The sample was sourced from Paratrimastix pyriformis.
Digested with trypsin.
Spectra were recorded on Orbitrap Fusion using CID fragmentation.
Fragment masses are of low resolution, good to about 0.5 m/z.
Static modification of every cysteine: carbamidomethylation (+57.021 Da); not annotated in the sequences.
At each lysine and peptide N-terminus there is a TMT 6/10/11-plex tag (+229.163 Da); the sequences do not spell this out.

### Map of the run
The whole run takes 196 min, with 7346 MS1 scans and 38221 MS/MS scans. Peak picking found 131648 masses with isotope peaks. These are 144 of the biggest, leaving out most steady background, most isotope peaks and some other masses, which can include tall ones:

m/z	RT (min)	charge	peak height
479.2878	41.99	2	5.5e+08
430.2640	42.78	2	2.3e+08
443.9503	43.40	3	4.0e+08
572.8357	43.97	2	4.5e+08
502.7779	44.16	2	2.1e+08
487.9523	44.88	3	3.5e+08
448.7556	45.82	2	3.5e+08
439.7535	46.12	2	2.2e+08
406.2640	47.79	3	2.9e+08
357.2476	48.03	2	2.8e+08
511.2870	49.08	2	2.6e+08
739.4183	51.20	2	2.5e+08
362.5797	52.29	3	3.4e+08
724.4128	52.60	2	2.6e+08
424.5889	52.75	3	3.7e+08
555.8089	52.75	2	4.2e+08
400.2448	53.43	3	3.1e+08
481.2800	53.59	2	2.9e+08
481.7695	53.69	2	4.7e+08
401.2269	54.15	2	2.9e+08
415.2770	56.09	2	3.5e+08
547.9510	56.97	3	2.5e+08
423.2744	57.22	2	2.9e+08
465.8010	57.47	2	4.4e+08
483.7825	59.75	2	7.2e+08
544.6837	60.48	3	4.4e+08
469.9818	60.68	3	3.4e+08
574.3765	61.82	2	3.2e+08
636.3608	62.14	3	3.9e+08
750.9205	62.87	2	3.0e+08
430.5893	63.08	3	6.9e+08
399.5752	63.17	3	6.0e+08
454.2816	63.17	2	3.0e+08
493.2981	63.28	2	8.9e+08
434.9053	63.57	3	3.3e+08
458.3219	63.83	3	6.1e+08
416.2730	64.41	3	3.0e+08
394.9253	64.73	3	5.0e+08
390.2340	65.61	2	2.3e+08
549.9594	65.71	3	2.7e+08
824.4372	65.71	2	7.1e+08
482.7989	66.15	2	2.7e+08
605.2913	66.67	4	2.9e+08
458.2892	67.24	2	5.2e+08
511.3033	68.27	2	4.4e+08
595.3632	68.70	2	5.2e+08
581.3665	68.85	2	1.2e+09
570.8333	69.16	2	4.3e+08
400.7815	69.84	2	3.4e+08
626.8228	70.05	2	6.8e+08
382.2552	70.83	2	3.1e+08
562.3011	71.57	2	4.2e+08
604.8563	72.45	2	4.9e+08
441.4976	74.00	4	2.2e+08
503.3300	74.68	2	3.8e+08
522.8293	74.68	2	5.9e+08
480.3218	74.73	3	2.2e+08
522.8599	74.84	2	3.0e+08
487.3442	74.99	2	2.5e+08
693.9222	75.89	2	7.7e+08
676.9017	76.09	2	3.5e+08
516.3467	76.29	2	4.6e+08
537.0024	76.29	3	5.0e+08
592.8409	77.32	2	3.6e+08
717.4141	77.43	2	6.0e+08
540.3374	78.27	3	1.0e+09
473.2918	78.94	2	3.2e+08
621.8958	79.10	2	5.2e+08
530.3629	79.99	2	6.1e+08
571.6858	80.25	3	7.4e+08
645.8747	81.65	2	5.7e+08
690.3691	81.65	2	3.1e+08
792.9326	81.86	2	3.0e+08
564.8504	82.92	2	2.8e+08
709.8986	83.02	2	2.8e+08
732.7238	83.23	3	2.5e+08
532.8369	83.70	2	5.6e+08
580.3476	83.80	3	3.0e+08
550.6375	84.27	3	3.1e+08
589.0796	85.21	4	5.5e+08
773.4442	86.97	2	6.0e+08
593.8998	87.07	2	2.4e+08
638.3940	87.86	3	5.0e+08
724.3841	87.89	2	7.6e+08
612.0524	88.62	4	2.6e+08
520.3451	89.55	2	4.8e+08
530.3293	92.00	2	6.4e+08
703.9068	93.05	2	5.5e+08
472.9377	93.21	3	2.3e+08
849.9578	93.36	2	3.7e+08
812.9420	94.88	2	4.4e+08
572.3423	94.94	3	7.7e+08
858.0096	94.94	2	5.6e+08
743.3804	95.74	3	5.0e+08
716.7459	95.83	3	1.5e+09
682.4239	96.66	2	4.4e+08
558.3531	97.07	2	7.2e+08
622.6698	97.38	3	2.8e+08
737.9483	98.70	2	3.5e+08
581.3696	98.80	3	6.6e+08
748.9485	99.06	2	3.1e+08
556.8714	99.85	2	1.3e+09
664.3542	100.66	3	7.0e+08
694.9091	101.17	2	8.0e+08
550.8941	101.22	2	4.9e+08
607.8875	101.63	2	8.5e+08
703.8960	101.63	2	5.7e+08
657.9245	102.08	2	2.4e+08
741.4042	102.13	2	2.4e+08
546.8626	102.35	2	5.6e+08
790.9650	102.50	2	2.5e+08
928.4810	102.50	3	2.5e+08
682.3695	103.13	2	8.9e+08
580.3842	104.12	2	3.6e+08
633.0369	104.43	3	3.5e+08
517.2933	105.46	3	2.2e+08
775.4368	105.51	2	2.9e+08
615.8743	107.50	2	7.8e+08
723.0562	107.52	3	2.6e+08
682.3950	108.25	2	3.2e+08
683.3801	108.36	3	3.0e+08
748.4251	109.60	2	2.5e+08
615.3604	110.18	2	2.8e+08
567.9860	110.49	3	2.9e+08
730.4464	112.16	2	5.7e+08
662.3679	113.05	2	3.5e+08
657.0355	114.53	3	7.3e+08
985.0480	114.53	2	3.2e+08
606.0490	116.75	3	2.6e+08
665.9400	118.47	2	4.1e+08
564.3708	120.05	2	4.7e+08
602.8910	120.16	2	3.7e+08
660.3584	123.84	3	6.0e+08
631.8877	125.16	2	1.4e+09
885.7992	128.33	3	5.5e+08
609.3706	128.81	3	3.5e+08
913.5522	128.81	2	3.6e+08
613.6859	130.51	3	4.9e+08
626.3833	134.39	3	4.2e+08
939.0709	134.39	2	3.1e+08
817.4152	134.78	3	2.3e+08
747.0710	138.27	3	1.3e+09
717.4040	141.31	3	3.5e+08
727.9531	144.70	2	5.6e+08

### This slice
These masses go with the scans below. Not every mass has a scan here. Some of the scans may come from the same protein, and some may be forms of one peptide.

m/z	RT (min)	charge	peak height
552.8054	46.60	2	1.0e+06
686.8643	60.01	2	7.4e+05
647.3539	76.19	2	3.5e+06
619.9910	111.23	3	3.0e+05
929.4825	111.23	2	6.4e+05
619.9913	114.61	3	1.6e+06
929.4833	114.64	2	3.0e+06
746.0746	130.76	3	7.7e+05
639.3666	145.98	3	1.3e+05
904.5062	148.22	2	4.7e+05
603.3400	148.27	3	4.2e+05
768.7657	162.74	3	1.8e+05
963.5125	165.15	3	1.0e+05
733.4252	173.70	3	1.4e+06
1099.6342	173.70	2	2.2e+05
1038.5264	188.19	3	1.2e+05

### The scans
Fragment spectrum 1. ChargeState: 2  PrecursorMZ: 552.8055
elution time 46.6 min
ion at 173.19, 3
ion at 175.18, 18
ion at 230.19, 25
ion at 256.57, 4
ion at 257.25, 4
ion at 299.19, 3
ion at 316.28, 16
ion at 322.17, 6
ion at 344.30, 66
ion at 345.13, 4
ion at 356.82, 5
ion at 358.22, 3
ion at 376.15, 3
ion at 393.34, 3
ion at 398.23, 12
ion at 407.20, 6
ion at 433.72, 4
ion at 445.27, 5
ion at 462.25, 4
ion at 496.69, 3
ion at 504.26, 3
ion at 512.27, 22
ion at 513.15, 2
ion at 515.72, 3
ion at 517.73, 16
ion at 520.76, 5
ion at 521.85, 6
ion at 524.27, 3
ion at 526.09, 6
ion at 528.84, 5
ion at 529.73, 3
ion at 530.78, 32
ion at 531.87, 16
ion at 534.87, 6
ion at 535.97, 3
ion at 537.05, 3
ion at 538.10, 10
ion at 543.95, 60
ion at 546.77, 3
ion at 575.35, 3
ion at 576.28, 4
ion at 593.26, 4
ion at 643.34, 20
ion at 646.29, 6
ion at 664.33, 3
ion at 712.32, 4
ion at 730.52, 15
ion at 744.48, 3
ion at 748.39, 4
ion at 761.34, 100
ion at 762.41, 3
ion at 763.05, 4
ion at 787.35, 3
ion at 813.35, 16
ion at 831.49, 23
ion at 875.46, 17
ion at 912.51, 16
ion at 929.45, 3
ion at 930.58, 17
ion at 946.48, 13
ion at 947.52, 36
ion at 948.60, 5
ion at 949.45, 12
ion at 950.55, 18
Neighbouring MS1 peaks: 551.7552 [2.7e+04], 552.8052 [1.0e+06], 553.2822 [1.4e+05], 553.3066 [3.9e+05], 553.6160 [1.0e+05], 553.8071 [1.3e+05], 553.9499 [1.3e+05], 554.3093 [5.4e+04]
What it could be:
#1 NPAMSTVR 99%
Protein: Tetratricopeptide repeat protein (PAPYR_4549, A0ABQ8UJU3)
Fragment assignments:
ion at 173.19, 3 <none>
ion at 175.18, 18 <y1>
ion at 230.19, 25 <none>
ion at 256.57, 4 <none>
ion at 257.25, 4 <y2-NH3>
ion at 299.19, 3 <none>
ion at 316.28, 16 <a1>
ion at 322.17, 6 <none>
ion at 344.30, 66 <b1>
ion at 345.13, 4 <none>
ion at 356.82, 5 <none>
ion at 358.22, 3 <y3-NH3>
ion at 376.15, 3 <none>
ion at 393.34, 3 <none>
ion at 398.23, 12 <none>
ion at 407.20, 6 <none>
ion at 433.72, 4 <none>
ion at 445.27, 5 <y4-NH3>
ion at 462.25, 4 <y4>
ion at 496.69, 3 <none>
ion at 504.26, 3 <none>
ion at 512.27, 22 <b3>
ion at 513.15, 2 <b3 iso1>
ion at 515.72, 3 <none>
ion at 517.73, 16 <none>
ion at 520.76, 5 <none>
ion at 521.85, 6 <none>
ion at 524.27, 3 <none>
ion at 526.09, 6 <none>
ion at 528.84, 5 <none>
ion at 529.73, 3 <none>
ion at 530.78, 32 <none>
ion at 531.87, 16 <none>
ion at 534.87, 6 <none>
ion at 535.97, 3 <none>
ion at 537.05, 3 <none>
ion at 538.10, 10 <none>
ion at 543.95, 60 <prec-H2O 2+>
ion at 546.77, 3 <none>
ion at 575.35, 3 <y5-H2O>
ion at 576.28, 4 <none>
ion at 593.26, 4 <none>
ion at 643.34, 20 <b4>
ion at 646.29, 6 <none>
ion at 664.33, 3 <y6>
ion at 712.32, 4 <b5-H2O>
ion at 730.52, 15 <b5>
ion at 744.48, 3 <y7-NH3>
ion at 748.39, 4 <none>
ion at 761.34, 100 <y7>
ion at 762.41, 3 <y7 iso1>
ion at 763.05, 4 <none>
ion at 787.35, 3 <none>
ion at 813.35, 16 <none>
ion at 831.49, 23 <b6>
ion at 875.46, 17 <none>
ion at 912.51, 16 <b7-H2O>
ion at 929.45, 3 <none>
ion at 930.58, 17 <b7>
ion at 946.48, 13 <none>
ion at 947.52, 36 <none>
ion at 948.60, 5 <none>
ion at 949.45, 12 <none>
ion at 950.55, 18 <none>

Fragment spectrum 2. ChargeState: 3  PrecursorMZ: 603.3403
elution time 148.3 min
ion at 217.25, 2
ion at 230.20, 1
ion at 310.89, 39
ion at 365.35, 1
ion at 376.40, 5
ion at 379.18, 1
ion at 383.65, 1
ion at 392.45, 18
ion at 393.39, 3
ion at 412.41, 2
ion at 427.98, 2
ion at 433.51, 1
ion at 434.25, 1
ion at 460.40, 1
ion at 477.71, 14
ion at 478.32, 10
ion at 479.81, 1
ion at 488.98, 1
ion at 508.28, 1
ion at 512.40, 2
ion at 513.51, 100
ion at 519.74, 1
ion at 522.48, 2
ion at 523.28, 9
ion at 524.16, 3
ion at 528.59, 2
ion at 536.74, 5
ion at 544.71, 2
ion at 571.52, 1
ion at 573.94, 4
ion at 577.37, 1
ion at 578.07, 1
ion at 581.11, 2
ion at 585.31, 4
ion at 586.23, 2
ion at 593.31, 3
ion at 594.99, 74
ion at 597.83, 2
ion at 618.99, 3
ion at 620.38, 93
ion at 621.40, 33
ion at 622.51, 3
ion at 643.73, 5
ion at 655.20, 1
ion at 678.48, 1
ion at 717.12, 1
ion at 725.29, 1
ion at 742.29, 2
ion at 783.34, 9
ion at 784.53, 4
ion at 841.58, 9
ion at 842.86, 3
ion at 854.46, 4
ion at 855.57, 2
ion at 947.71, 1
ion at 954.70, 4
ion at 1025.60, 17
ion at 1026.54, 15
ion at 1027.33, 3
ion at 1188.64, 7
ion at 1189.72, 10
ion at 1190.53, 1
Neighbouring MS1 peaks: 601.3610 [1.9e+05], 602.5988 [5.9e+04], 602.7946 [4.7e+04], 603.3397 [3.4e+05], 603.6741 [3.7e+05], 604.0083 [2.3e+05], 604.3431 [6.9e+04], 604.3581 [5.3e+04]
What it could be:
#1 YDFSVLAYPFK 99%
Protein: DUF214 family protein (PAPYR_256, A0ABQ8UV89)
Fragment assignments:
ion at 217.25, 2 <none>
ion at 230.20, 1 <none>
ion at 310.89, 39 <y3 2+>
ion at 365.35, 1 <none>
ion at 376.40, 5 <y1>
ion at 379.18, 1 <none>
ion at 383.65, 1 <none>
ion at 392.45, 18 <y4 2+>
ion at 393.39, 3 <none>
ion at 412.41, 2 <none>
ion at 427.98, 2 <y5 2+>
ion at 433.51, 1 <none>
ion at 434.25, 1 <none>
ion at 460.40, 1 <none>
ion at 477.71, 14 <b6 2+>
ion at 478.32, 10 <none>
ion at 479.81, 1 <none>
ion at 488.98, 1 <none>
ion at 508.28, 1 <none>
ion at 512.40, 2 <none>
ion at 513.51, 100 <b7 2+>
ion at 519.74, 1 <none>
ion at 522.48, 2 <none>
ion at 523.28, 9 <y2>
ion at 524.16, 3 <y2 iso1>
ion at 528.59, 2 <none>
ion at 536.74, 5 <none>
ion at 544.71, 2 <none>
ion at 571.52, 1 <none>
ion at 573.94, 4 <none>
ion at 577.37, 1 <none>
ion at 578.07, 1 <none>
ion at 581.11, 2 <none>
ion at 585.31, 4 <none>
ion at 586.23, 2 <none>
ion at 593.31, 3 <none>
ion at 594.99, 74 <b8 2+>
ion at 597.83, 2 <none>
ion at 618.99, 3 <none>
ion at 620.38, 93 <y3>
ion at 621.40, 33 <y3 iso1>
ion at 622.51, 3 <none>
ion at 643.73, 5 <b9 2+>
ion at 655.20, 1 <none>
ion at 678.48, 1 <none>
ion at 717.12, 1 <none>
ion at 725.29, 1 <none>
ion at 742.29, 2 <none>
ion at 783.34, 9 <y4>
ion at 784.53, 4 <y4 iso1>
ion at 841.58, 9 <b5>
ion at 842.86, 3 <none>
ion at 854.46, 4 <y5>
ion at 855.57, 2 <y5 iso1>
ion at 947.71, 1 <none>
ion at 954.70, 4 <b6>
ion at 1025.60, 17 <b7>
ion at 1026.54, 15 <none>
ion at 1027.33, 3 <none>
ion at 1188.64, 7 <b8>
ion at 1189.72, 10 <none>
ion at 1190.53, 1 <none>

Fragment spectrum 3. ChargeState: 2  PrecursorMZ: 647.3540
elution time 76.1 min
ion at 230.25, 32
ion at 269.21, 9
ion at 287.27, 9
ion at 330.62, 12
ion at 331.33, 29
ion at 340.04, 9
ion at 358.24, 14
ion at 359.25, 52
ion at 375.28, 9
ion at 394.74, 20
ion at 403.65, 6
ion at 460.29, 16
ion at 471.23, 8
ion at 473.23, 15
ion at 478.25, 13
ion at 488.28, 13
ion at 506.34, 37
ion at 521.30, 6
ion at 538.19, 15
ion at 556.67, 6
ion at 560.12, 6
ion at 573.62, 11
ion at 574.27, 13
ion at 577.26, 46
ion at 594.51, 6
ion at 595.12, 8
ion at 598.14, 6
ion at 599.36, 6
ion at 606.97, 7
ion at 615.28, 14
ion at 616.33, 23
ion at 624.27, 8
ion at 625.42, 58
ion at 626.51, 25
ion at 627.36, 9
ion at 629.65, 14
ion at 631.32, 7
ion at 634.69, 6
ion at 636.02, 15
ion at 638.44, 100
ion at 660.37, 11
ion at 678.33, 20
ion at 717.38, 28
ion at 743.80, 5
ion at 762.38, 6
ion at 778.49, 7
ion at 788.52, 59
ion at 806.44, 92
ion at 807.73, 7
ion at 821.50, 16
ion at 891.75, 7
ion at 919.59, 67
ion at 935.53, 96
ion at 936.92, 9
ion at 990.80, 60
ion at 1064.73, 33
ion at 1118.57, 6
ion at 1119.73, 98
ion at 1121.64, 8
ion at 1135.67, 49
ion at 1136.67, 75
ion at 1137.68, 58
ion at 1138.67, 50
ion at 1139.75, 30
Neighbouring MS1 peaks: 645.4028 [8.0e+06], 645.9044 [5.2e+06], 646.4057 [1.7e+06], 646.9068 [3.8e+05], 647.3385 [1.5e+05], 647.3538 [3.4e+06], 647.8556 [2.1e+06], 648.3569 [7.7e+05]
What it could be:
#1 EFATQLAER 99%
Protein: Nuclear pore complex protein Nup85 (PAPYR_4953, A0ABQ8UMD2)
Fragment assignments:
ion at 230.25, 32 <none>
ion at 269.21, 9 <none>
ion at 287.27, 9 <none>
ion at 330.62, 12 <none>
ion at 331.33, 29 <a1>
ion at 340.04, 9 <none>
ion at 358.24, 14 <y3-NH3>
ion at 359.25, 52 <b1>
ion at 375.28, 9 <y3>
ion at 394.74, 20 <y7 2+>
ion at 403.65, 6 <none>
ion at 460.29, 16 <none>
ion at 471.23, 8 <y4-NH3>
ion at 473.23, 15 <none>
ion at 478.25, 13 <a2>
ion at 488.28, 13 <y4 or b2-H2O>
ion at 506.34, 37 <b2>
ion at 521.30, 6 <none>
ion at 538.19, 15 <none>
ion at 556.67, 6 <none>
ion at 560.12, 6 <none>
ion at 573.62, 11 <none>
ion at 574.27, 13 <none>
ion at 577.26, 46 <b3>
ion at 594.51, 6 <none>
ion at 595.12, 8 <none>
ion at 598.14, 6 <none>
ion at 599.36, 6 <none>
ion at 606.97, 7 <none>
ion at 615.28, 14 <none>
ion at 616.33, 23 <y5>
ion at 624.27, 8 <none>
ion at 625.42, 58 <none>
ion at 626.51, 25 <none>
ion at 627.36, 9 <none>
ion at 629.65, 14 <none>
ion at 631.32, 7 <none>
ion at 634.69, 6 <none>
ion at 636.02, 15 <none>
ion at 638.44, 100 <prec-H2O 2+>
ion at 660.37, 11 <b4-H2O>
ion at 678.33, 20 <b4>
ion at 717.38, 28 <y6>
ion at 743.80, 5 <none>
ion at 762.38, 6 <none>
ion at 778.49, 7 <a5>
ion at 788.52, 59 <y7>
ion at 806.44, 92 <b5>
ion at 807.73, 7 <none>
ion at 821.50, 16 <none>
ion at 891.75, 7 <none>
ion at 919.59, 67 <b6>
ion at 935.53, 96 <y8>
ion at 936.92, 9 <none>
ion at 990.80, 60 <none>
ion at 1064.73, 33 <none>
ion at 1118.57, 6 <none>
ion at 1119.73, 98 <b8>
ion at 1121.64, 8 <none>
ion at 1135.67, 49 <none>
ion at 1136.67, 75 <none>
ion at 1137.68, 58 <none>
ion at 1138.67, 50 <none>
ion at 1139.75, 30 <none>

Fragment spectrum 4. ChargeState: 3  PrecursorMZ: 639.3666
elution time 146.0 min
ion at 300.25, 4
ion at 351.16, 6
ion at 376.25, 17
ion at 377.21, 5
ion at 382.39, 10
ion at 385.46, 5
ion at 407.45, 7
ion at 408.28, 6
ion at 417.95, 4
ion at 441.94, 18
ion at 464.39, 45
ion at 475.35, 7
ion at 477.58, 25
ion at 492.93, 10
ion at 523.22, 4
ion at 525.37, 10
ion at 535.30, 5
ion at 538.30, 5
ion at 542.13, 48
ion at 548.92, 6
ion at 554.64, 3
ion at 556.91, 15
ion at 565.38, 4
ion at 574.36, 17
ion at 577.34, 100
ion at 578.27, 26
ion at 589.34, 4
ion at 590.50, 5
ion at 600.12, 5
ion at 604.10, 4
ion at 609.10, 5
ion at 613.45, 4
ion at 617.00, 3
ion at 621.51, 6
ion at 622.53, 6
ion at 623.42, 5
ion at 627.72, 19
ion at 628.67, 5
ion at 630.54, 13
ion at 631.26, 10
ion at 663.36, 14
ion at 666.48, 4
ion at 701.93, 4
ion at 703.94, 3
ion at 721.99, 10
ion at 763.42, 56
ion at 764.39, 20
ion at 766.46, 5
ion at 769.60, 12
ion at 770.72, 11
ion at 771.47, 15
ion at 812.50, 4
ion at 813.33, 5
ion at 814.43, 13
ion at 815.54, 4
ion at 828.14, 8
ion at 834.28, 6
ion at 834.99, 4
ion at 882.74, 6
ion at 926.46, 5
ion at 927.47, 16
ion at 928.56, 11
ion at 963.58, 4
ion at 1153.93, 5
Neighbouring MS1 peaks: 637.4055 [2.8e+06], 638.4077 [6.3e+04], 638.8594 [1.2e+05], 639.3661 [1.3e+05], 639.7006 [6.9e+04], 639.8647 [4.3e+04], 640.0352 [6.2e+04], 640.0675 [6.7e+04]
What it could be:
#1 VPVPFLAEAPGAYLSR 99%
Protein: Nuclear pore complex protein Nup85 (PAPYR_4953, A0ABQ8UMD2)
Fragment assignments:
ion at 300.25, 4 <none>
ion at 351.16, 6 <none>
ion at 376.25, 17 <none>
ion at 377.21, 5 <none>
ion at 382.39, 10 <y7 2+>
ion at 385.46, 5 <none>
ion at 407.45, 7 <none>
ion at 408.28, 6 <none>
ion at 417.95, 4 <y8 2+>
ion at 441.94, 18 <b6 2+>
ion at 464.39, 45 <none>
ion at 475.35, 7 <none>
ion at 477.58, 25 <b7 2+>
ion at 492.93, 10 <none>
ion at 523.22, 4 <none>
ion at 525.37, 10 <b3>
ion at 535.30, 5 <none>
ion at 538.30, 5 <y4>
ion at 542.13, 48 <b8 2+>
ion at 548.92, 6 <none>
ion at 554.64, 3 <none>
ion at 556.91, 15 <none>
ion at 565.38, 4 <none>
ion at 574.36, 17 <y11 2+>
ion at 577.34, 100 <b9 2+>
ion at 578.27, 26 <none>
ion at 589.34, 4 <none>
ion at 590.50, 5 <none>
ion at 600.12, 5 <none>
ion at 604.10, 4 <none>
ion at 609.10, 5 <none>
ion at 613.45, 4 <none>
ion at 617.00, 3 <none>
ion at 621.51, 6 <none>
ion at 622.53, 6 <b4>
ion at 623.42, 5 <none>
ion at 627.72, 19 <none>
ion at 628.67, 5 <none>
ion at 630.54, 13 <none>
ion at 631.26, 10 <none>
ion at 663.36, 14 <none>
ion at 666.48, 4 <y6>
ion at 701.93, 4 <none>
ion at 703.94, 3 <none>
ion at 721.99, 10 <none>
ion at 763.42, 56 <y7>
ion at 764.39, 20 <y7 iso1>
ion at 766.46, 5 <none>
ion at 769.60, 12 <b5>
ion at 770.72, 11 <none>
ion at 771.47, 15 <b13 2+>
ion at 812.50, 4 <none>
ion at 813.33, 5 <none>
ion at 814.43, 13 <none>
ion at 815.54, 4 <none>
ion at 828.14, 8 <b14 2+>
ion at 834.28, 6 <none>
ion at 834.99, 4 <none>
ion at 882.74, 6 <b6>
ion at 926.46, 5 <none>
ion at 927.47, 16 <none>
ion at 928.56, 11 <none>
ion at 963.58, 4 <y9>
ion at 1153.93, 5 <none>

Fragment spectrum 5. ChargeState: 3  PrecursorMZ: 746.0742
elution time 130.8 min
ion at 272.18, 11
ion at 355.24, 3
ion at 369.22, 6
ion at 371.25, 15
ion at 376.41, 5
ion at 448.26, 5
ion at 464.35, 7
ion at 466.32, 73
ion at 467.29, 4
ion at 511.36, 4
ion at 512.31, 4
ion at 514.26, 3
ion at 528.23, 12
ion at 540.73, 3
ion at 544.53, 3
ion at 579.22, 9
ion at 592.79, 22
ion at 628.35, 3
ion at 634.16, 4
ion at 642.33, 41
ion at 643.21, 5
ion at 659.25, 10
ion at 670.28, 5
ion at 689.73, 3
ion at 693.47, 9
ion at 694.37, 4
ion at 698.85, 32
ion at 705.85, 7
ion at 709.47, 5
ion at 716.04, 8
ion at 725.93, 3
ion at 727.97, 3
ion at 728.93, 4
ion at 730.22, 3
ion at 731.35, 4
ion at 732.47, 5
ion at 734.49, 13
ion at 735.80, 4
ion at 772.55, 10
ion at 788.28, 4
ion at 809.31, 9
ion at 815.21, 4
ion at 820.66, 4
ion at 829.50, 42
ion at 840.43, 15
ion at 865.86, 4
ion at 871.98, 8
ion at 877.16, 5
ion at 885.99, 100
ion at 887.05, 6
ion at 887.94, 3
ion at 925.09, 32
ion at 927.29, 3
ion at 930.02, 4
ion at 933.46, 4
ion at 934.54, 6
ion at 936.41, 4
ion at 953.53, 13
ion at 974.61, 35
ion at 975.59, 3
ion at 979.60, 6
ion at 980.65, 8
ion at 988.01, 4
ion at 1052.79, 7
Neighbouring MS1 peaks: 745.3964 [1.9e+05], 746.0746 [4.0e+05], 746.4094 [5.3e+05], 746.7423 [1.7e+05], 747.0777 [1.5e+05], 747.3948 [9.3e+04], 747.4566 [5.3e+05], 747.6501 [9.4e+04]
What it could be:
#1 NLDHFAQEVIFNIPPPR 99%
Protein: DUF214 family protein (PAPYR_256, A0ABQ8UV89)
Fragment assignments:
ion at 272.18, 11 <y2>
ion at 355.24, 3 <b4 2+>
ion at 369.22, 6 <y3>
ion at 371.25, 15 <none>
ion at 376.41, 5 <none>
ion at 448.26, 5 <y4-H2O>
ion at 464.35, 7 <none>
ion at 466.32, 73 <y4>
ion at 467.29, 4 <y4 iso1>
ion at 511.36, 4 <none>
ion at 512.31, 4 <none>
ion at 514.26, 3 <none>
ion at 528.23, 12 <b7 2+>
ion at 540.73, 3 <none>
ion at 544.53, 3 <none>
ion at 579.22, 9 <y5>
ion at 592.79, 22 <b8 2+>
ion at 628.35, 3 <none>
ion at 634.16, 4 <none>
ion at 642.33, 41 <b9 2+>
ion at 643.21, 5 <none>
ion at 659.25, 10 <none>
ion at 670.28, 5 <none>
ion at 689.73, 3 <none>
ion at 693.47, 9 <y6>
ion at 694.37, 4 <y6 iso1>
ion at 698.85, 32 <b10 2+>
ion at 705.85, 7 <none>
ion at 709.47, 5 <b4>
ion at 716.04, 8 <none>
ion at 725.93, 3 <none>
ion at 727.97, 3 <none>
ion at 728.93, 4 <none>
ion at 730.22, 3 <none>
ion at 731.35, 4 <none>
ion at 732.47, 5 <none>
ion at 734.49, 13 <none>
ion at 735.80, 4 <none>
ion at 772.55, 10 <b11 2+>
ion at 788.28, 4 <none>
ion at 809.31, 9 <none>
ion at 815.21, 4 <none>
ion at 820.66, 4 <none>
ion at 829.50, 42 <b12 2+>
ion at 840.43, 15 <y7>
ion at 865.86, 4 <none>
ion at 871.98, 8 <none>
ion at 877.16, 5 <none>
ion at 885.99, 100 <b13 2+>
ion at 887.05, 6 <none>
ion at 887.94, 3 <none>
ion at 925.09, 32 <none>
ion at 927.29, 3 <none>
ion at 930.02, 4 <none>
ion at 933.46, 4 <none>
ion at 934.54, 6 <b14 2+>
ion at 936.41, 4 <none>
ion at 953.53, 13 <y8>
ion at 974.61, 35 <none>
ion at 975.59, 3 <none>
ion at 979.60, 6 <none>
ion at 980.65, 8 <none>
ion at 988.01, 4 <none>
ion at 1052.79, 7 <none>

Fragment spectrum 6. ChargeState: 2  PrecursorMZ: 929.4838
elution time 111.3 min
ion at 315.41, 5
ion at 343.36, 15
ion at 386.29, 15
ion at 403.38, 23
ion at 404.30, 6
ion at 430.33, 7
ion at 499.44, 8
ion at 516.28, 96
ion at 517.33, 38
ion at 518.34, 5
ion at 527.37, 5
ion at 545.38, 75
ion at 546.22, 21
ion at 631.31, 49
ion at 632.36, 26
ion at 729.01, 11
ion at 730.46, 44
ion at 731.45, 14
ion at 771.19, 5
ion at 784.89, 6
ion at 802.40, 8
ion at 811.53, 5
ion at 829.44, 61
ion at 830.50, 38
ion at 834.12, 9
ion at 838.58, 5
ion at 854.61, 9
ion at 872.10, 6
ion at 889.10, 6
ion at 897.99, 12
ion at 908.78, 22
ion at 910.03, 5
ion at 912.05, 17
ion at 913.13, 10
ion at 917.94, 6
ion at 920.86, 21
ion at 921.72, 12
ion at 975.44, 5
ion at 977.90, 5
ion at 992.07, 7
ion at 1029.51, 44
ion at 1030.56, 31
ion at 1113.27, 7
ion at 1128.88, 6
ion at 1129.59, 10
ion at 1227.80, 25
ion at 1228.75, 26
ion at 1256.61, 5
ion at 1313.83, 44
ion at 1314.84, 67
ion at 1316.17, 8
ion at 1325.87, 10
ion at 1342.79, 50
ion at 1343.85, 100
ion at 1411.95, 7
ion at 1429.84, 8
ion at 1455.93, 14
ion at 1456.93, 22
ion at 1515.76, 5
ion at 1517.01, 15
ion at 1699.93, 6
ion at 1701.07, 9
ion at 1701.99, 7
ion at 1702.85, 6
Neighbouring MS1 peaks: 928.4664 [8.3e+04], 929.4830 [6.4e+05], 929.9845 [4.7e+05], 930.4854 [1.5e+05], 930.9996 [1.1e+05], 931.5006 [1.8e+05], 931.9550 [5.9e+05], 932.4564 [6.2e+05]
What it could be:
#1 LSN[Deamidated]GQVPSVDDIPMR 99%
Protein: DUF214 family protein (PAPYR_256, A0ABQ8UV89)
Fragment assignments:
ion at 315.41, 5 <a1>
ion at 343.36, 15 <b1>
ion at 386.29, 15 <y3-NH3>
ion at 403.38, 23 <y3>
ion at 404.30, 6 <y3 iso1>
ion at 430.33, 7 <b2>
ion at 499.44, 8 <y4-NH3>
ion at 516.28, 96 <y4>
ion at 517.33, 38 <none>
ion at 518.34, 5 <none>
ion at 527.37, 5 <b3-H2O>
ion at 545.38, 75 <b3>
ion at 546.22, 21 <b3 iso1>
ion at 631.31, 49 <y5>
ion at 632.36, 26 <y5 iso1>
ion at 729.01, 11 <none>
ion at 730.46, 44 <b5>
ion at 731.45, 14 <b5 iso1>
ion at 771.19, 5 <none>
ion at 784.89, 6 <none>
ion at 802.40, 8 <none>
ion at 811.53, 5 <b6-H2O>
ion at 829.44, 61 <b6>
ion at 830.50, 38 <b6 iso1>
ion at 834.12, 9 <none>
ion at 838.58, 5 <none>
ion at 854.61, 9 <none>
ion at 872.10, 6 <none>
ion at 889.10, 6 <none>
ion at 897.99, 12 <none>
ion at 908.78, 22 <none>
ion at 910.03, 5 <none>
ion at 912.05, 17 <none>
ion at 913.13, 10 <none>
ion at 917.94, 6 <none>
ion at 920.86, 21 <prec-H2O 2+>
ion at 921.72, 12 <none>
ion at 975.44, 5 <none>
ion at 977.90, 5 <none>
ion at 992.07, 7 <none>
ion at 1029.51, 44 <y9>
ion at 1030.56, 31 <y9 iso1>
ion at 1113.27, 7 <none>
ion at 1128.88, 6 <y10>
ion at 1129.59, 10 <none>
ion at 1227.80, 25 <b10>
ion at 1228.75, 26 <none>
ion at 1256.61, 5 <y11>
ion at 1313.83, 44 <y12>
ion at 1314.84, 67 <none>
ion at 1316.17, 8 <none>
ion at 1325.87, 10 <b11-NH3>
ion at 1342.79, 50 <b11>
ion at 1343.85, 100 <none>
ion at 1411.95, 7 <none>
ion at 1429.84, 8 <none>
ion at 1455.93, 14 <b12>
ion at 1456.93, 22 <none>
ion at 1515.76, 5 <y14>
ion at 1517.01, 15 <none>
ion at 1699.93, 6 <none>
ion at 1701.07, 9 <none>
ion at 1701.99, 7 <none>
ion at 1702.85, 6 <none>

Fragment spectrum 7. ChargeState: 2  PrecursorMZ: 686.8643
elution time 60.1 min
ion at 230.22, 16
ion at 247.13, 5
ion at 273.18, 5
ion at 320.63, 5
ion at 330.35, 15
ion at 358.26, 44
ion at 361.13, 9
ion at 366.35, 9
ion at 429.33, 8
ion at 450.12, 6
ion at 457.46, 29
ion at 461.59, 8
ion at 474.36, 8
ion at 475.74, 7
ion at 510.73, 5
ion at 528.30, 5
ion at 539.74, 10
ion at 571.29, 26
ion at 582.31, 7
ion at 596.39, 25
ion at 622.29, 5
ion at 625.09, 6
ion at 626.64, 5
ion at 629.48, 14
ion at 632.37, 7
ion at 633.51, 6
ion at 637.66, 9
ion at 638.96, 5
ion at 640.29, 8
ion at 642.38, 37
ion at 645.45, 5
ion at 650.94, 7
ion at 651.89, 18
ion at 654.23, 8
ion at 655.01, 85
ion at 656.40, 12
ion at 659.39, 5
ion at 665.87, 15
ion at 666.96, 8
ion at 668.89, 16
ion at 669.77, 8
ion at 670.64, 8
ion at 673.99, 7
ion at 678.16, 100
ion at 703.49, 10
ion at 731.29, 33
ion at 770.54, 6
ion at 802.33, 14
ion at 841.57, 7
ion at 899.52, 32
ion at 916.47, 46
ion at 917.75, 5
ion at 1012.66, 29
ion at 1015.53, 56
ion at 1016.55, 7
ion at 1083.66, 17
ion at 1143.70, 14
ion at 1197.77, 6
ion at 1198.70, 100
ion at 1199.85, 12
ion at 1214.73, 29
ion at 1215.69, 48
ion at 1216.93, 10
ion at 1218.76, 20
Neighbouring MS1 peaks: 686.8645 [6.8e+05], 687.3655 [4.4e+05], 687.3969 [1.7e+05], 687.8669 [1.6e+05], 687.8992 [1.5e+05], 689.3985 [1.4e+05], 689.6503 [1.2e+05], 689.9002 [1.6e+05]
What it could be:
#1 QVNCPALADR 99%
Protein: Uncharacterized protein (PAPYR_8934, A0ABQ8UE79)
Fragment assignments:
ion at 230.22, 16 <none>
ion at 247.13, 5 <none>
ion at 273.18, 5 <none>
ion at 320.63, 5 <none>
ion at 330.35, 15 <a1>
ion at 358.26, 44 <b1>
ion at 361.13, 9 <y3>
ion at 366.35, 9 <none>
ion at 429.33, 8 <a2>
ion at 450.12, 6 <none>
ion at 457.46, 29 <b2>
ion at 461.59, 8 <none>
ion at 474.36, 8 <y4>
ion at 475.74, 7 <none>
ion at 510.73, 5 <none>
ion at 528.30, 5 <y5-NH3>
ion at 539.74, 10 <none>
ion at 571.29, 26 <b3>
ion at 582.31, 7 <none>
ion at 596.39, 25 <none>
ion at 622.29, 5 <none>
ion at 625.09, 6 <none>
ion at 626.64, 5 <none>
ion at 629.48, 14 <none>
ion at 632.37, 7 <none>
ion at 633.51, 6 <none>
ion at 637.66, 9 <none>
ion at 638.96, 5 <none>
ion at 640.29, 8 <none>
ion at 642.38, 37 <y6>
ion at 645.45, 5 <none>
ion at 650.94, 7 <none>
ion at 651.89, 18 <none>
ion at 654.23, 8 <none>
ion at 655.01, 85 <none>
ion at 656.40, 12 <none>
ion at 659.39, 5 <none>
ion at 665.87, 15 <none>
ion at 666.96, 8 <none>
ion at 668.89, 16 <none>
ion at 669.77, 8 <none>
ion at 670.64, 8 <none>
ion at 673.99, 7 <none>
ion at 678.16, 100 <prec-H2O 2+>
ion at 703.49, 10 <a4>
ion at 731.29, 33 <b4>
ion at 770.54, 6 <none>
ion at 802.33, 14 <y7>
ion at 841.57, 7 <none>
ion at 899.52, 32 <b6>
ion at 916.47, 46 <y8>
ion at 917.75, 5 <none>
ion at 1012.66, 29 <b7>
ion at 1015.53, 56 <y9>
ion at 1016.55, 7 <y9 iso1>
ion at 1083.66, 17 <b8>
ion at 1143.70, 14 <none>
ion at 1197.77, 6 <none>
ion at 1198.70, 100 <b9>
ion at 1199.85, 12 <b9 iso1>
ion at 1214.73, 29 <none>
ion at 1215.69, 48 <none>
ion at 1216.93, 10 <none>
ion at 1218.76, 20 <none>

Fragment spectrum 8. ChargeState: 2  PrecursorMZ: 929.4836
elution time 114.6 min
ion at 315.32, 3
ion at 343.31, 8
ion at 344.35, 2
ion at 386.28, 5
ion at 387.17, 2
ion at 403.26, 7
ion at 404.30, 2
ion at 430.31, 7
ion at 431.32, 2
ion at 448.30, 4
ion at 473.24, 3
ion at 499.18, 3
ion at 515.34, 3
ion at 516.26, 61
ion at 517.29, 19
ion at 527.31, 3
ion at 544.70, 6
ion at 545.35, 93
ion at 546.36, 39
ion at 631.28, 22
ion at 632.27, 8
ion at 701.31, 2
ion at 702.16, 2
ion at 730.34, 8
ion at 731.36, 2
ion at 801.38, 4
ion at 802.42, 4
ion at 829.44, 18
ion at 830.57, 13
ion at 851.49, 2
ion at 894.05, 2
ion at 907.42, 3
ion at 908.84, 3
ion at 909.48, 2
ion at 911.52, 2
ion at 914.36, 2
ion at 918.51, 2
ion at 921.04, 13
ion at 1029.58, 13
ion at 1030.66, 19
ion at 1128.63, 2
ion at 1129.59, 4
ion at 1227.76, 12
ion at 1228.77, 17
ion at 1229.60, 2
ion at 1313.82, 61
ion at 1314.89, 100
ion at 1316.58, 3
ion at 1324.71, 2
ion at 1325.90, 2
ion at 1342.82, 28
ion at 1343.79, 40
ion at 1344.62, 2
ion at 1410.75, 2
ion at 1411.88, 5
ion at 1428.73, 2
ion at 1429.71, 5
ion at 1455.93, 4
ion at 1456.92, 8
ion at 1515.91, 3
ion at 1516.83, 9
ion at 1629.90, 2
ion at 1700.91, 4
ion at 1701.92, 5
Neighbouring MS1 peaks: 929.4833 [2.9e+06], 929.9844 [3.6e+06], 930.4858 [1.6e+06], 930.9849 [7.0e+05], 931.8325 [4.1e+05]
The same precursor as scan 6, but 3 min later. The peaks in common include that scan's b12, y3, y4, y5, y9, y10, y12 and y14.
What it could be:
#1 LSN[Deamidated]GQVPSVDDIPMR 98%
Protein: DUF214 family protein (PAPYR_256, A0ABQ8UV89)
Fragment assignments:
ion at 315.32, 3 <a1>
ion at 343.31, 8 <b1>
ion at 344.35, 2 <none>
ion at 386.28, 5 <y3-NH3>
ion at 387.17, 2 <none>
ion at 403.26, 7 <y3>
ion at 404.30, 2 <y3 iso1>
ion at 430.31, 7 <b2>
ion at 431.32, 2 <b2 iso1>
ion at 448.30, 4 <none>
ion at 473.24, 3 <none>
ion at 499.18, 3 <y4-NH3>
ion at 515.34, 3 <y9 2+>
ion at 516.26, 61 <y4>
ion at 517.29, 19 <none>
ion at 527.31, 3 <b3-H2O>
ion at 544.70, 6 <none>
ion at 545.35, 93 <b3>
ion at 546.36, 39 <b3 iso1>
ion at 631.28, 22 <y5>
ion at 632.27, 8 <y5 iso1>
ion at 701.31, 2 <none>
ion at 702.16, 2 <none>
ion at 730.34, 8 <b5>
ion at 731.36, 2 <b5 iso1>
ion at 801.38, 4 <a6>
ion at 802.42, 4 <none>
ion at 829.44, 18 <b6>
ion at 830.57, 13 <none>
ion at 851.49, 2 <none>
ion at 894.05, 2 <none>
ion at 907.42, 3 <none>
ion at 908.84, 3 <none>
ion at 909.48, 2 <b7-NH3>
ion at 911.52, 2 <none>
ion at 914.36, 2 <y8-H2O>
ion at 918.51, 2 <none>
ion at 921.04, 13 <none>
ion at 1029.58, 13 <y9>
ion at 1030.66, 19 <none>
ion at 1128.63, 2 <y10>
ion at 1129.59, 4 <none>
ion at 1227.76, 12 <b10>
ion at 1228.77, 17 <none>
ion at 1229.60, 2 <none>
ion at 1313.82, 61 <y12>
ion at 1314.89, 100 <none>
ion at 1316.58, 3 <none>
ion at 1324.71, 2 <b11-H2O>
ion at 1325.90, 2 <none>
ion at 1342.82, 28 <b11>
ion at 1343.79, 40 <none>
ion at 1344.62, 2 <none>
ion at 1410.75, 2 <y13-H2O>
ion at 1411.88, 5 <none>
ion at 1428.73, 2 <y13>
ion at 1429.71, 5 <none>
ion at 1455.93, 4 <b12>
ion at 1456.92, 8 <none>
ion at 1515.91, 3 <y14>
ion at 1516.83, 9 <none>
ion at 1629.90, 2 <none>
ion at 1700.91, 4 <none>
ion at 1701.92, 5 <none>

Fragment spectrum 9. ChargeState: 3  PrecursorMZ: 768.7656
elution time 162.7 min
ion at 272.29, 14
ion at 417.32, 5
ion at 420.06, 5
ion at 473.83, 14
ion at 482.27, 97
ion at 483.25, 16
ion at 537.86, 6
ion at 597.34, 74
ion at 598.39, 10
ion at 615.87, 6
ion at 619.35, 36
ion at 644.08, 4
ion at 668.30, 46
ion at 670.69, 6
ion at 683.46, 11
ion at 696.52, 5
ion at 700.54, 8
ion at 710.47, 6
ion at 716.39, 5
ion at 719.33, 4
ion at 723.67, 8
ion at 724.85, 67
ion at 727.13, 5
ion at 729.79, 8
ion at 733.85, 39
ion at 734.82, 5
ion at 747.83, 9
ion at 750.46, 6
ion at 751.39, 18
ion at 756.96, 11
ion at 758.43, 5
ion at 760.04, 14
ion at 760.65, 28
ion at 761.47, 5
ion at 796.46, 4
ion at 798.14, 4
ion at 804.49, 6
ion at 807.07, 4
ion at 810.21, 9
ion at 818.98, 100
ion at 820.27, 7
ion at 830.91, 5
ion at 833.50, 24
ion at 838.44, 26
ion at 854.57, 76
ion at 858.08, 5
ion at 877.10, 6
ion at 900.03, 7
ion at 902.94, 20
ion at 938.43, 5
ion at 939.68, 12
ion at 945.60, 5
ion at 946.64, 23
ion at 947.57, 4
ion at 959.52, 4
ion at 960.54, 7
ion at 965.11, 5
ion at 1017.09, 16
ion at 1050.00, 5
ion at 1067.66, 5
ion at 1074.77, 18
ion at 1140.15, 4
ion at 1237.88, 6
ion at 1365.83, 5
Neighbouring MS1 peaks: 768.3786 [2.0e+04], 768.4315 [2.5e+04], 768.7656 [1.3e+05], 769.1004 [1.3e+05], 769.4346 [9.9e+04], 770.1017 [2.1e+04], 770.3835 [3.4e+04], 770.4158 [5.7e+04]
What it could be:
#1 FIETLIQYQTAVADPLPR 99%
Protein: Heterotrimeric G-protein (PAPYR_466, A0ABQ8UWC7)
Fragment assignments:
ion at 272.29, 14 <y2>
ion at 417.32, 5 <none>
ion at 420.06, 5 <none>
ion at 473.83, 14 <b6 2+>
ion at 482.27, 97 <y4>
ion at 483.25, 16 <y4 iso1>
ion at 537.86, 6 <none>
ion at 597.34, 74 <y5>
ion at 598.39, 10 <y5 iso1>
ion at 615.87, 6 <y11 2+>
ion at 619.35, 36 <b3>
ion at 644.08, 4 <none>
ion at 668.30, 46 <y6>
ion at 670.69, 6 <none>
ion at 683.46, 11 <b9 2+>
ion at 696.52, 5 <none>
ion at 700.54, 8 <none>
ion at 710.47, 6 <none>
ion at 716.39, 5 <none>
ion at 719.33, 4 <none>
ion at 723.67, 8 <none>
ion at 724.85, 67 <b10-H2O 2+>
ion at 727.13, 5 <none>
ion at 729.79, 8 <none>
ion at 733.85, 39 <b10 2+>
ion at 734.82, 5 <none>
ion at 747.83, 9 <none>
ion at 750.46, 6 <y7-NH3>
ion at 751.39, 18 <none>
ion at 756.96, 11 <none>
ion at 758.43, 5 <none>
ion at 760.04, 14 <none>
ion at 760.65, 28 <b11-H2O 2+>
ion at 761.47, 5 <none>
ion at 796.46, 4 <none>
ion at 798.14, 4 <none>
ion at 804.49, 6 <none>
ion at 807.07, 4 <none>
ion at 810.21, 9 <b12-H2O 2+>
ion at 818.98, 100 <b12 2+>
ion at 820.27, 7 <none>
ion at 830.91, 5 <none>
ion at 833.50, 24 <b5>
ion at 838.44, 26 <y8>
ion at 854.57, 76 <b13 2+>
ion at 858.08, 5 <none>
ion at 877.10, 6 <none>
ion at 900.03, 7 <none>
ion at 902.94, 20 <b14-H2O 2+>
ion at 938.43, 5 <none>
ion at 939.68, 12 <y9>
ion at 945.60, 5 <none>
ion at 946.64, 23 <b6>
ion at 947.57, 4 <b6 iso1>
ion at 959.52, 4 <none>
ion at 960.54, 7 <b15 2+>
ion at 965.11, 5 <none>
ion at 1017.09, 16 <b16 2+>
ion at 1050.00, 5 <none>
ion at 1067.66, 5 <y10>
ion at 1074.77, 18 <b7>
ion at 1140.15, 4 <none>
ion at 1237.88, 6 <b8>
ion at 1365.83, 5 <b9>

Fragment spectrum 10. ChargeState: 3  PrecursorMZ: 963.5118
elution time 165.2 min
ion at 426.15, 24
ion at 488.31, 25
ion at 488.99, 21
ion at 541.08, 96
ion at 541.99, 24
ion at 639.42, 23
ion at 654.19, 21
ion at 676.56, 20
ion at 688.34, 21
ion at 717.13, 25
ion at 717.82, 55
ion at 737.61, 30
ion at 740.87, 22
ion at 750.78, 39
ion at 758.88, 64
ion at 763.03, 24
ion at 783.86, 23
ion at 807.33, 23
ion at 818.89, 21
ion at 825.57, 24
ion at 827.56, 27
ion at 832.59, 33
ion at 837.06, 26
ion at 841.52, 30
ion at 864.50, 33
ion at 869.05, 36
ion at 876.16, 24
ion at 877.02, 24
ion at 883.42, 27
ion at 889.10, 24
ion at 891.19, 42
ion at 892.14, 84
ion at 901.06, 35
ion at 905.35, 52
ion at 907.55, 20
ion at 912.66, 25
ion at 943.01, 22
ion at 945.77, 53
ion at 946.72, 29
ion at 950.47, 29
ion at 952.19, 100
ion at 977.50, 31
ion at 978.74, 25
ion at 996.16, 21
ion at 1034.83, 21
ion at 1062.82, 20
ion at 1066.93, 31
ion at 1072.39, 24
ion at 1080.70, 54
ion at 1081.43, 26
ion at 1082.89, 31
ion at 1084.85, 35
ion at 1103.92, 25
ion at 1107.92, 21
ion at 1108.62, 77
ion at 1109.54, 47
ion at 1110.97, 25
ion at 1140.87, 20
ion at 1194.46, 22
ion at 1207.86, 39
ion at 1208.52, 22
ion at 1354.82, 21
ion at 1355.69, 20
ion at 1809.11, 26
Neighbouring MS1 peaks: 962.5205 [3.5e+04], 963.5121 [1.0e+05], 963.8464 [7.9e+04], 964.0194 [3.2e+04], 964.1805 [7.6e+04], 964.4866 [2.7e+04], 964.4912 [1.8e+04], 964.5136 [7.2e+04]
What it could be:
#1 ALLTLHSDPQQTFVMLFNDALER 90%
Protein: Nuclear pore complex protein Nup85 (PAPYR_4953, A0ABQ8UMD2)
Fragment assignments:
ion at 426.15, 24 <none>
ion at 488.31, 25 <y4>
ion at 488.99, 21 <none>
ion at 541.08, 96 <b8 2+>
ion at 541.99, 24 <none>
ion at 639.42, 23 <none>
ion at 654.19, 21 <none>
ion at 676.56, 20 <none>
ion at 688.34, 21 <none>
ion at 717.13, 25 <none>
ion at 717.82, 55 <b11 2+>
ion at 737.61, 30 <none>
ion at 740.87, 22 <none>
ion at 750.78, 39 <none>
ion at 758.88, 64 <none>
ion at 763.03, 24 <none>
ion at 783.86, 23 <none>
ion at 807.33, 23 <none>
ion at 818.89, 21 <none>
ion at 825.57, 24 <none>
ion at 827.56, 27 <none>
ion at 832.59, 33 <b13-H2O 2+>
ion at 837.06, 26 <none>
ion at 841.52, 30 <b13 2+>
ion at 864.50, 33 <y7>
ion at 869.05, 36 <none>
ion at 876.16, 24 <none>
ion at 877.02, 24 <none>
ion at 883.42, 27 <none>
ion at 889.10, 24 <none>
ion at 891.19, 42 <b14 2+>
ion at 892.14, 84 <none>
ion at 901.06, 35 <none>
ion at 905.35, 52 <y15 2+>
ion at 907.55, 20 <none>
ion at 912.66, 25 <none>
ion at 943.01, 22 <none>
ion at 945.77, 53 <none>
ion at 946.72, 29 <none>
ion at 950.47, 29 <none>
ion at 952.19, 100 <none>
ion at 977.50, 31 <y8>
ion at 978.74, 25 <none>
ion at 996.16, 21 <none>
ion at 1034.83, 21 <none>
ion at 1062.82, 20 <none>
ion at 1066.93, 31 <none>
ion at 1072.39, 24 <none>
ion at 1080.70, 54 <b8>
ion at 1081.43, 26 <none>
ion at 1082.89, 31 <none>
ion at 1084.85, 35 <none>
ion at 1103.92, 25 <none>
ion at 1107.92, 21 <none>
ion at 1108.62, 77 <y9>
ion at 1109.54, 47 <y9 iso1>
ion at 1110.97, 25 <none>
ion at 1140.87, 20 <none>
ion at 1194.46, 22 <none>
ion at 1207.86, 39 <y10>
ion at 1208.52, 22 <none>
ion at 1354.82, 21 <y11>
ion at 1355.69, 20 <y11 iso1>
ion at 1809.11, 26 <none>

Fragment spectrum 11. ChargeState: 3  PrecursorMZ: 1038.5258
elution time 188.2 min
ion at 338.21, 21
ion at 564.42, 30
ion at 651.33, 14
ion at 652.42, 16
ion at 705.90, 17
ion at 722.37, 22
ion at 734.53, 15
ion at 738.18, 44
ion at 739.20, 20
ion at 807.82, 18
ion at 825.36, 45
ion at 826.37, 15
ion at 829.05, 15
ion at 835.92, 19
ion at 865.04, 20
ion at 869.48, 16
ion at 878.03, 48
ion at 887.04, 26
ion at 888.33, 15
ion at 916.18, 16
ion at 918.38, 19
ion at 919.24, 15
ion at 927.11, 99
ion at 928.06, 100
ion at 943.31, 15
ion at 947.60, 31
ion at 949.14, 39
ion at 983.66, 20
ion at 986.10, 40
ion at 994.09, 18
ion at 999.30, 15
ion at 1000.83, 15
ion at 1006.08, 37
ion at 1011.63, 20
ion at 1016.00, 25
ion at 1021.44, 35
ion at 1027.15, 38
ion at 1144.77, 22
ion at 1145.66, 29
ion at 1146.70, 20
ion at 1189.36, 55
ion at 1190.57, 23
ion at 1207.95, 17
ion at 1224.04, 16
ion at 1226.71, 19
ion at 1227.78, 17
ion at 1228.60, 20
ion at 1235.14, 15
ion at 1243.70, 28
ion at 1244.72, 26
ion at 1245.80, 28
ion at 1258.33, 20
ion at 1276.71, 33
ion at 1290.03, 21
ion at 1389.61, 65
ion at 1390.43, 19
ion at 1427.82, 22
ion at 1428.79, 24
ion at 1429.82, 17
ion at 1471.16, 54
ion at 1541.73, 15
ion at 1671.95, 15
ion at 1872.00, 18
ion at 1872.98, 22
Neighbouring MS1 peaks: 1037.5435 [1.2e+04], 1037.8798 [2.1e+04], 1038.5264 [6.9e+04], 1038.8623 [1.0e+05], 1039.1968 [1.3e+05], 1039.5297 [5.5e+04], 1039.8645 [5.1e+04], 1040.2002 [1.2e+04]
What it could be:
#1 TYLDLNYDSLQDTVVEW[Trp->Kynurenin]SSSLLYR 75%
Protein: DUF214 family protein (PAPYR_256, A0ABQ8UV89), if the peptide is right
Fragment assignments:
ion at 338.21, 21 <y2>
ion at 564.42, 30 <y4>
ion at 651.33, 14 <y5>
ion at 652.42, 16 <none>
ion at 705.90, 17 <none>
ion at 722.37, 22 <b4 or y12 2+>
ion at 734.53, 15 <none>
ion at 738.18, 44 <y6>
ion at 739.20, 20 <y6 iso1>
ion at 807.82, 18 <none>
ion at 825.36, 45 <y7>
ion at 826.37, 15 <y7 iso1>
ion at 829.05, 15 <none>
ion at 835.92, 19 <b12 2+>
ion at 865.04, 20 <none>
ion at 869.48, 16 <none>
ion at 878.03, 48 <none>
ion at 887.04, 26 <none>
ion at 888.33, 15 <none>
ion at 916.18, 16 <none>
ion at 918.38, 19 <none>
ion at 919.24, 15 <none>
ion at 927.11, 99 <b14-H2O 2+>
ion at 928.06, 100 <none>
ion at 943.31, 15 <none>
ion at 947.60, 31 <none>
ion at 949.14, 39 <none>
ion at 983.66, 20 <none>
ion at 986.10, 40 <none>
ion at 994.09, 18 <none>
ion at 999.30, 15 <none>
ion at 1000.83, 15 <none>
ion at 1006.08, 37 <none>
ion at 1011.63, 20 <none>
ion at 1016.00, 25 <none>
ion at 1021.44, 35 <none>
ion at 1027.15, 38 <none>
ion at 1144.77, 22 <y9>
ion at 1145.66, 29 <none>
ion at 1146.70, 20 <none>
ion at 1189.36, 55 <none>
ion at 1190.57, 23 <none>
ion at 1207.95, 17 <none>
ion at 1224.04, 16 <none>
ion at 1226.71, 19 <y10-NH3>
ion at 1227.78, 17 <none>
ion at 1228.60, 20 <none>
ion at 1235.14, 15 <none>
ion at 1243.70, 28 <y10>
ion at 1244.72, 26 <y10 iso1>
ion at 1245.80, 28 <none>
ion at 1258.33, 20 <none>
ion at 1276.71, 33 <none>
ion at 1290.03, 21 <none>
ion at 1389.61, 65 <none>
ion at 1390.43, 19 <none>
ion at 1427.82, 22 <b10>
ion at 1428.79, 24 <b10 iso1>
ion at 1429.82, 17 <none>
ion at 1471.16, 54 <none>
ion at 1541.73, 15 <none>
ion at 1671.95, 15 <none>
ion at 1872.00, 18 <none>
ion at 1872.98, 22 <none>

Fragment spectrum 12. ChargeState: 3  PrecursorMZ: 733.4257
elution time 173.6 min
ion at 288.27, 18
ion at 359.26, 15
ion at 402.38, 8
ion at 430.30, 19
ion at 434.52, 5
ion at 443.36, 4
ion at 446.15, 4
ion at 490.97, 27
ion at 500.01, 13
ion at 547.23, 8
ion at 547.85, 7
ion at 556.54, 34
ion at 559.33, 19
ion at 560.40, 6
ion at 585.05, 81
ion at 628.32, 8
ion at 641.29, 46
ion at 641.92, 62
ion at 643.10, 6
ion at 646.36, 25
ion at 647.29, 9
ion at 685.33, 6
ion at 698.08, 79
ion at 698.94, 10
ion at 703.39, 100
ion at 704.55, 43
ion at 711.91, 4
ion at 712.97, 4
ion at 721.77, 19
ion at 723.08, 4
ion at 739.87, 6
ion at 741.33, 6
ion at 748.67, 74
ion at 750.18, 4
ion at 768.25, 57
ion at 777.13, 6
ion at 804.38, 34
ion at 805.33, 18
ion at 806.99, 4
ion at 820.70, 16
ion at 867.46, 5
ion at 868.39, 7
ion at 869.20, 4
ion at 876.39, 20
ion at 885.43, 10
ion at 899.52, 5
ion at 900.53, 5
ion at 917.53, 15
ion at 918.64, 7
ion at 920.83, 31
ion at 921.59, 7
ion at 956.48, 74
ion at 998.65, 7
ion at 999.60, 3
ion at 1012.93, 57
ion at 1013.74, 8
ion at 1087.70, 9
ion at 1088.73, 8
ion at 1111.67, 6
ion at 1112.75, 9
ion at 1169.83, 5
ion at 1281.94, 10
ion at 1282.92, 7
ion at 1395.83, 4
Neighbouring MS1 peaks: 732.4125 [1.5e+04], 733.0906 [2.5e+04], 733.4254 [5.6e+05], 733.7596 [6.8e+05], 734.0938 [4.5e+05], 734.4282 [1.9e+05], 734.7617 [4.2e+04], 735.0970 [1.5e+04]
What it could be:
#1 TAPELGSLLGILTGSEAALR 99%
Protein: Nuclear pore complex protein Nup85 (PAPYR_4953, A0ABQ8UMD2)
Fragment assignments:
ion at 288.27, 18 <y2>
ion at 359.26, 15 <y3>
ion at 402.38, 8 <b2>
ion at 430.30, 19 <y4>
ion at 434.52, 5 <none>
ion at 443.36, 4 <none>
ion at 446.15, 4 <none>
ion at 490.97, 27 <none>
ion at 500.01, 13 <b8 2+>
ion at 547.23, 8 <none>
ion at 547.85, 7 <none>
ion at 556.54, 34 <b9 2+>
ion at 559.33, 19 <y5>
ion at 560.40, 6 <y5 iso1>
ion at 585.05, 81 <b10 2+>
ion at 628.32, 8 <none>
ion at 641.29, 46 <b11 2+>
ion at 641.92, 62 <none>
ion at 643.10, 6 <none>
ion at 646.36, 25 <y6>
ion at 647.29, 9 <y6 iso1>
ion at 685.33, 6 <y7-H2O>
ion at 698.08, 79 <b12 2+>
ion at 698.94, 10 <none>
ion at 703.39, 100 <y7>
ion at 704.55, 43 <y7 iso1>
ion at 711.91, 4 <none>
ion at 712.97, 4 <none>
ion at 721.77, 19 <none>
ion at 723.08, 4 <none>
ion at 739.87, 6 <none>
ion at 741.33, 6 <b5>
ion at 748.67, 74 <b13 2+>
ion at 750.18, 4 <none>
ion at 768.25, 57 <b14-H2O 2+>
ion at 777.13, 6 <none>
ion at 804.38, 34 <y8>
ion at 805.33, 18 <y8 iso1>
ion at 806.99, 4 <none>
ion at 820.70, 16 <b15 2+>
ion at 867.46, 5 <b7-H2O>
ion at 868.39, 7 <none>
ion at 869.20, 4 <none>
ion at 876.39, 20 <none>
ion at 885.43, 10 <b7>
ion at 899.52, 5 <none>
ion at 900.53, 5 <y9-NH3>
ion at 917.53, 15 <y9>
ion at 918.64, 7 <y9 iso1>
ion at 920.83, 31 <b17 2+>
ion at 921.59, 7 <none>
ion at 956.48, 74 <b18 2+>
ion at 998.65, 7 <b8>
ion at 999.60, 3 <b8 iso1>
ion at 1012.93, 57 <b19 2+>
ion at 1013.74, 8 <none>
ion at 1087.70, 9 <y11>
ion at 1088.73, 8 <none>
ion at 1111.67, 6 <b9>
ion at 1112.75, 9 <none>
ion at 1169.83, 5 <none>
ion at 1281.94, 10 <b11>
ion at 1282.92, 7 <b11 iso1>
ion at 1395.83, 4 <none>

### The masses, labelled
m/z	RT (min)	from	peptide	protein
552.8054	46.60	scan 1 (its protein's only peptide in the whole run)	NPAMSTVR	Tetratricopeptide repeat protein (A0ABQ8UJU3) (rests on one peptide)
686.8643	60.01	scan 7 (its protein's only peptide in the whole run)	QVNCPALADR	Uncharacterized protein (A0ABQ8UE79) (rests on one peptide)
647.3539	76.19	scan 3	EFATQLAER	Nuclear pore complex protein Nup85 (A0ABQ8UMD2)
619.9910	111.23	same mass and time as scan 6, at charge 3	LSN[Deamidated]GQVPSVDDIPMR	DUF214 family protein (A0ABQ8UV89)
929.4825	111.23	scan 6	LSN[Deamidated]GQVPSVDDIPMR	DUF214 family protein (A0ABQ8UV89)
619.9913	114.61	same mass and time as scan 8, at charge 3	LSN[Deamidated]GQVPSVDDIPMR	DUF214 family protein (A0ABQ8UV89)
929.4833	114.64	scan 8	LSN[Deamidated]GQVPSVDDIPMR	DUF214 family protein (A0ABQ8UV89)
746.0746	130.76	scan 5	NLDHFAQEVIFNIPPPR	DUF214 family protein (A0ABQ8UV89)
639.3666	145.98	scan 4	VPVPFLAEAPGAYLSR	Nuclear pore complex protein Nup85 (A0ABQ8UMD2)
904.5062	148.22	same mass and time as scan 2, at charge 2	YDFSVLAYPFK	DUF214 family protein (A0ABQ8UV89)
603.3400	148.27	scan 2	YDFSVLAYPFK	DUF214 family protein (A0ABQ8UV89)
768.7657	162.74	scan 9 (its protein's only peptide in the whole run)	FIETLIQYQTAVADPLPR	Heterotrimeric G-protein (A0ABQ8UWC7) (rests on one peptide)
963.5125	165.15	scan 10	ALLTLHSDPQQTFVMLFNDALER	Nuclear pore complex protein Nup85 (A0ABQ8UMD2)
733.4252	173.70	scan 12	TAPELGSLLGILTGSEAALR	Nuclear pore complex protein Nup85 (A0ABQ8UMD2)
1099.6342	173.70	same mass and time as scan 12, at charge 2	TAPELGSLLGILTGSEAALR	Nuclear pore complex protein Nup85 (A0ABQ8UMD2)
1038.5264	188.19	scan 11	TYLDLNYDSLQDTVVEW[Trp->Kynurenin]SSSLLYR (uncertain)	DUF214 family protein (A0ABQ8UV89), if the peptide is right

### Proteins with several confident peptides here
- Scans 2, 5, 6 and 8: 3 peptides of DUF214 family protein (PAPYR_256, A0ABQ8UV89). These scans cover residues 134-144, 337-353 and 1002-1016 of its 1242 residues. Scan 11 may belong here too.
- Scans 3, 4, 10 and 12: 4 peptides of Nuclear pore complex protein Nup85 (PAPYR_4953, A0ABQ8UMD2). These scans cover residues 173-211, 230-249 and 467-475 of its 765 residues.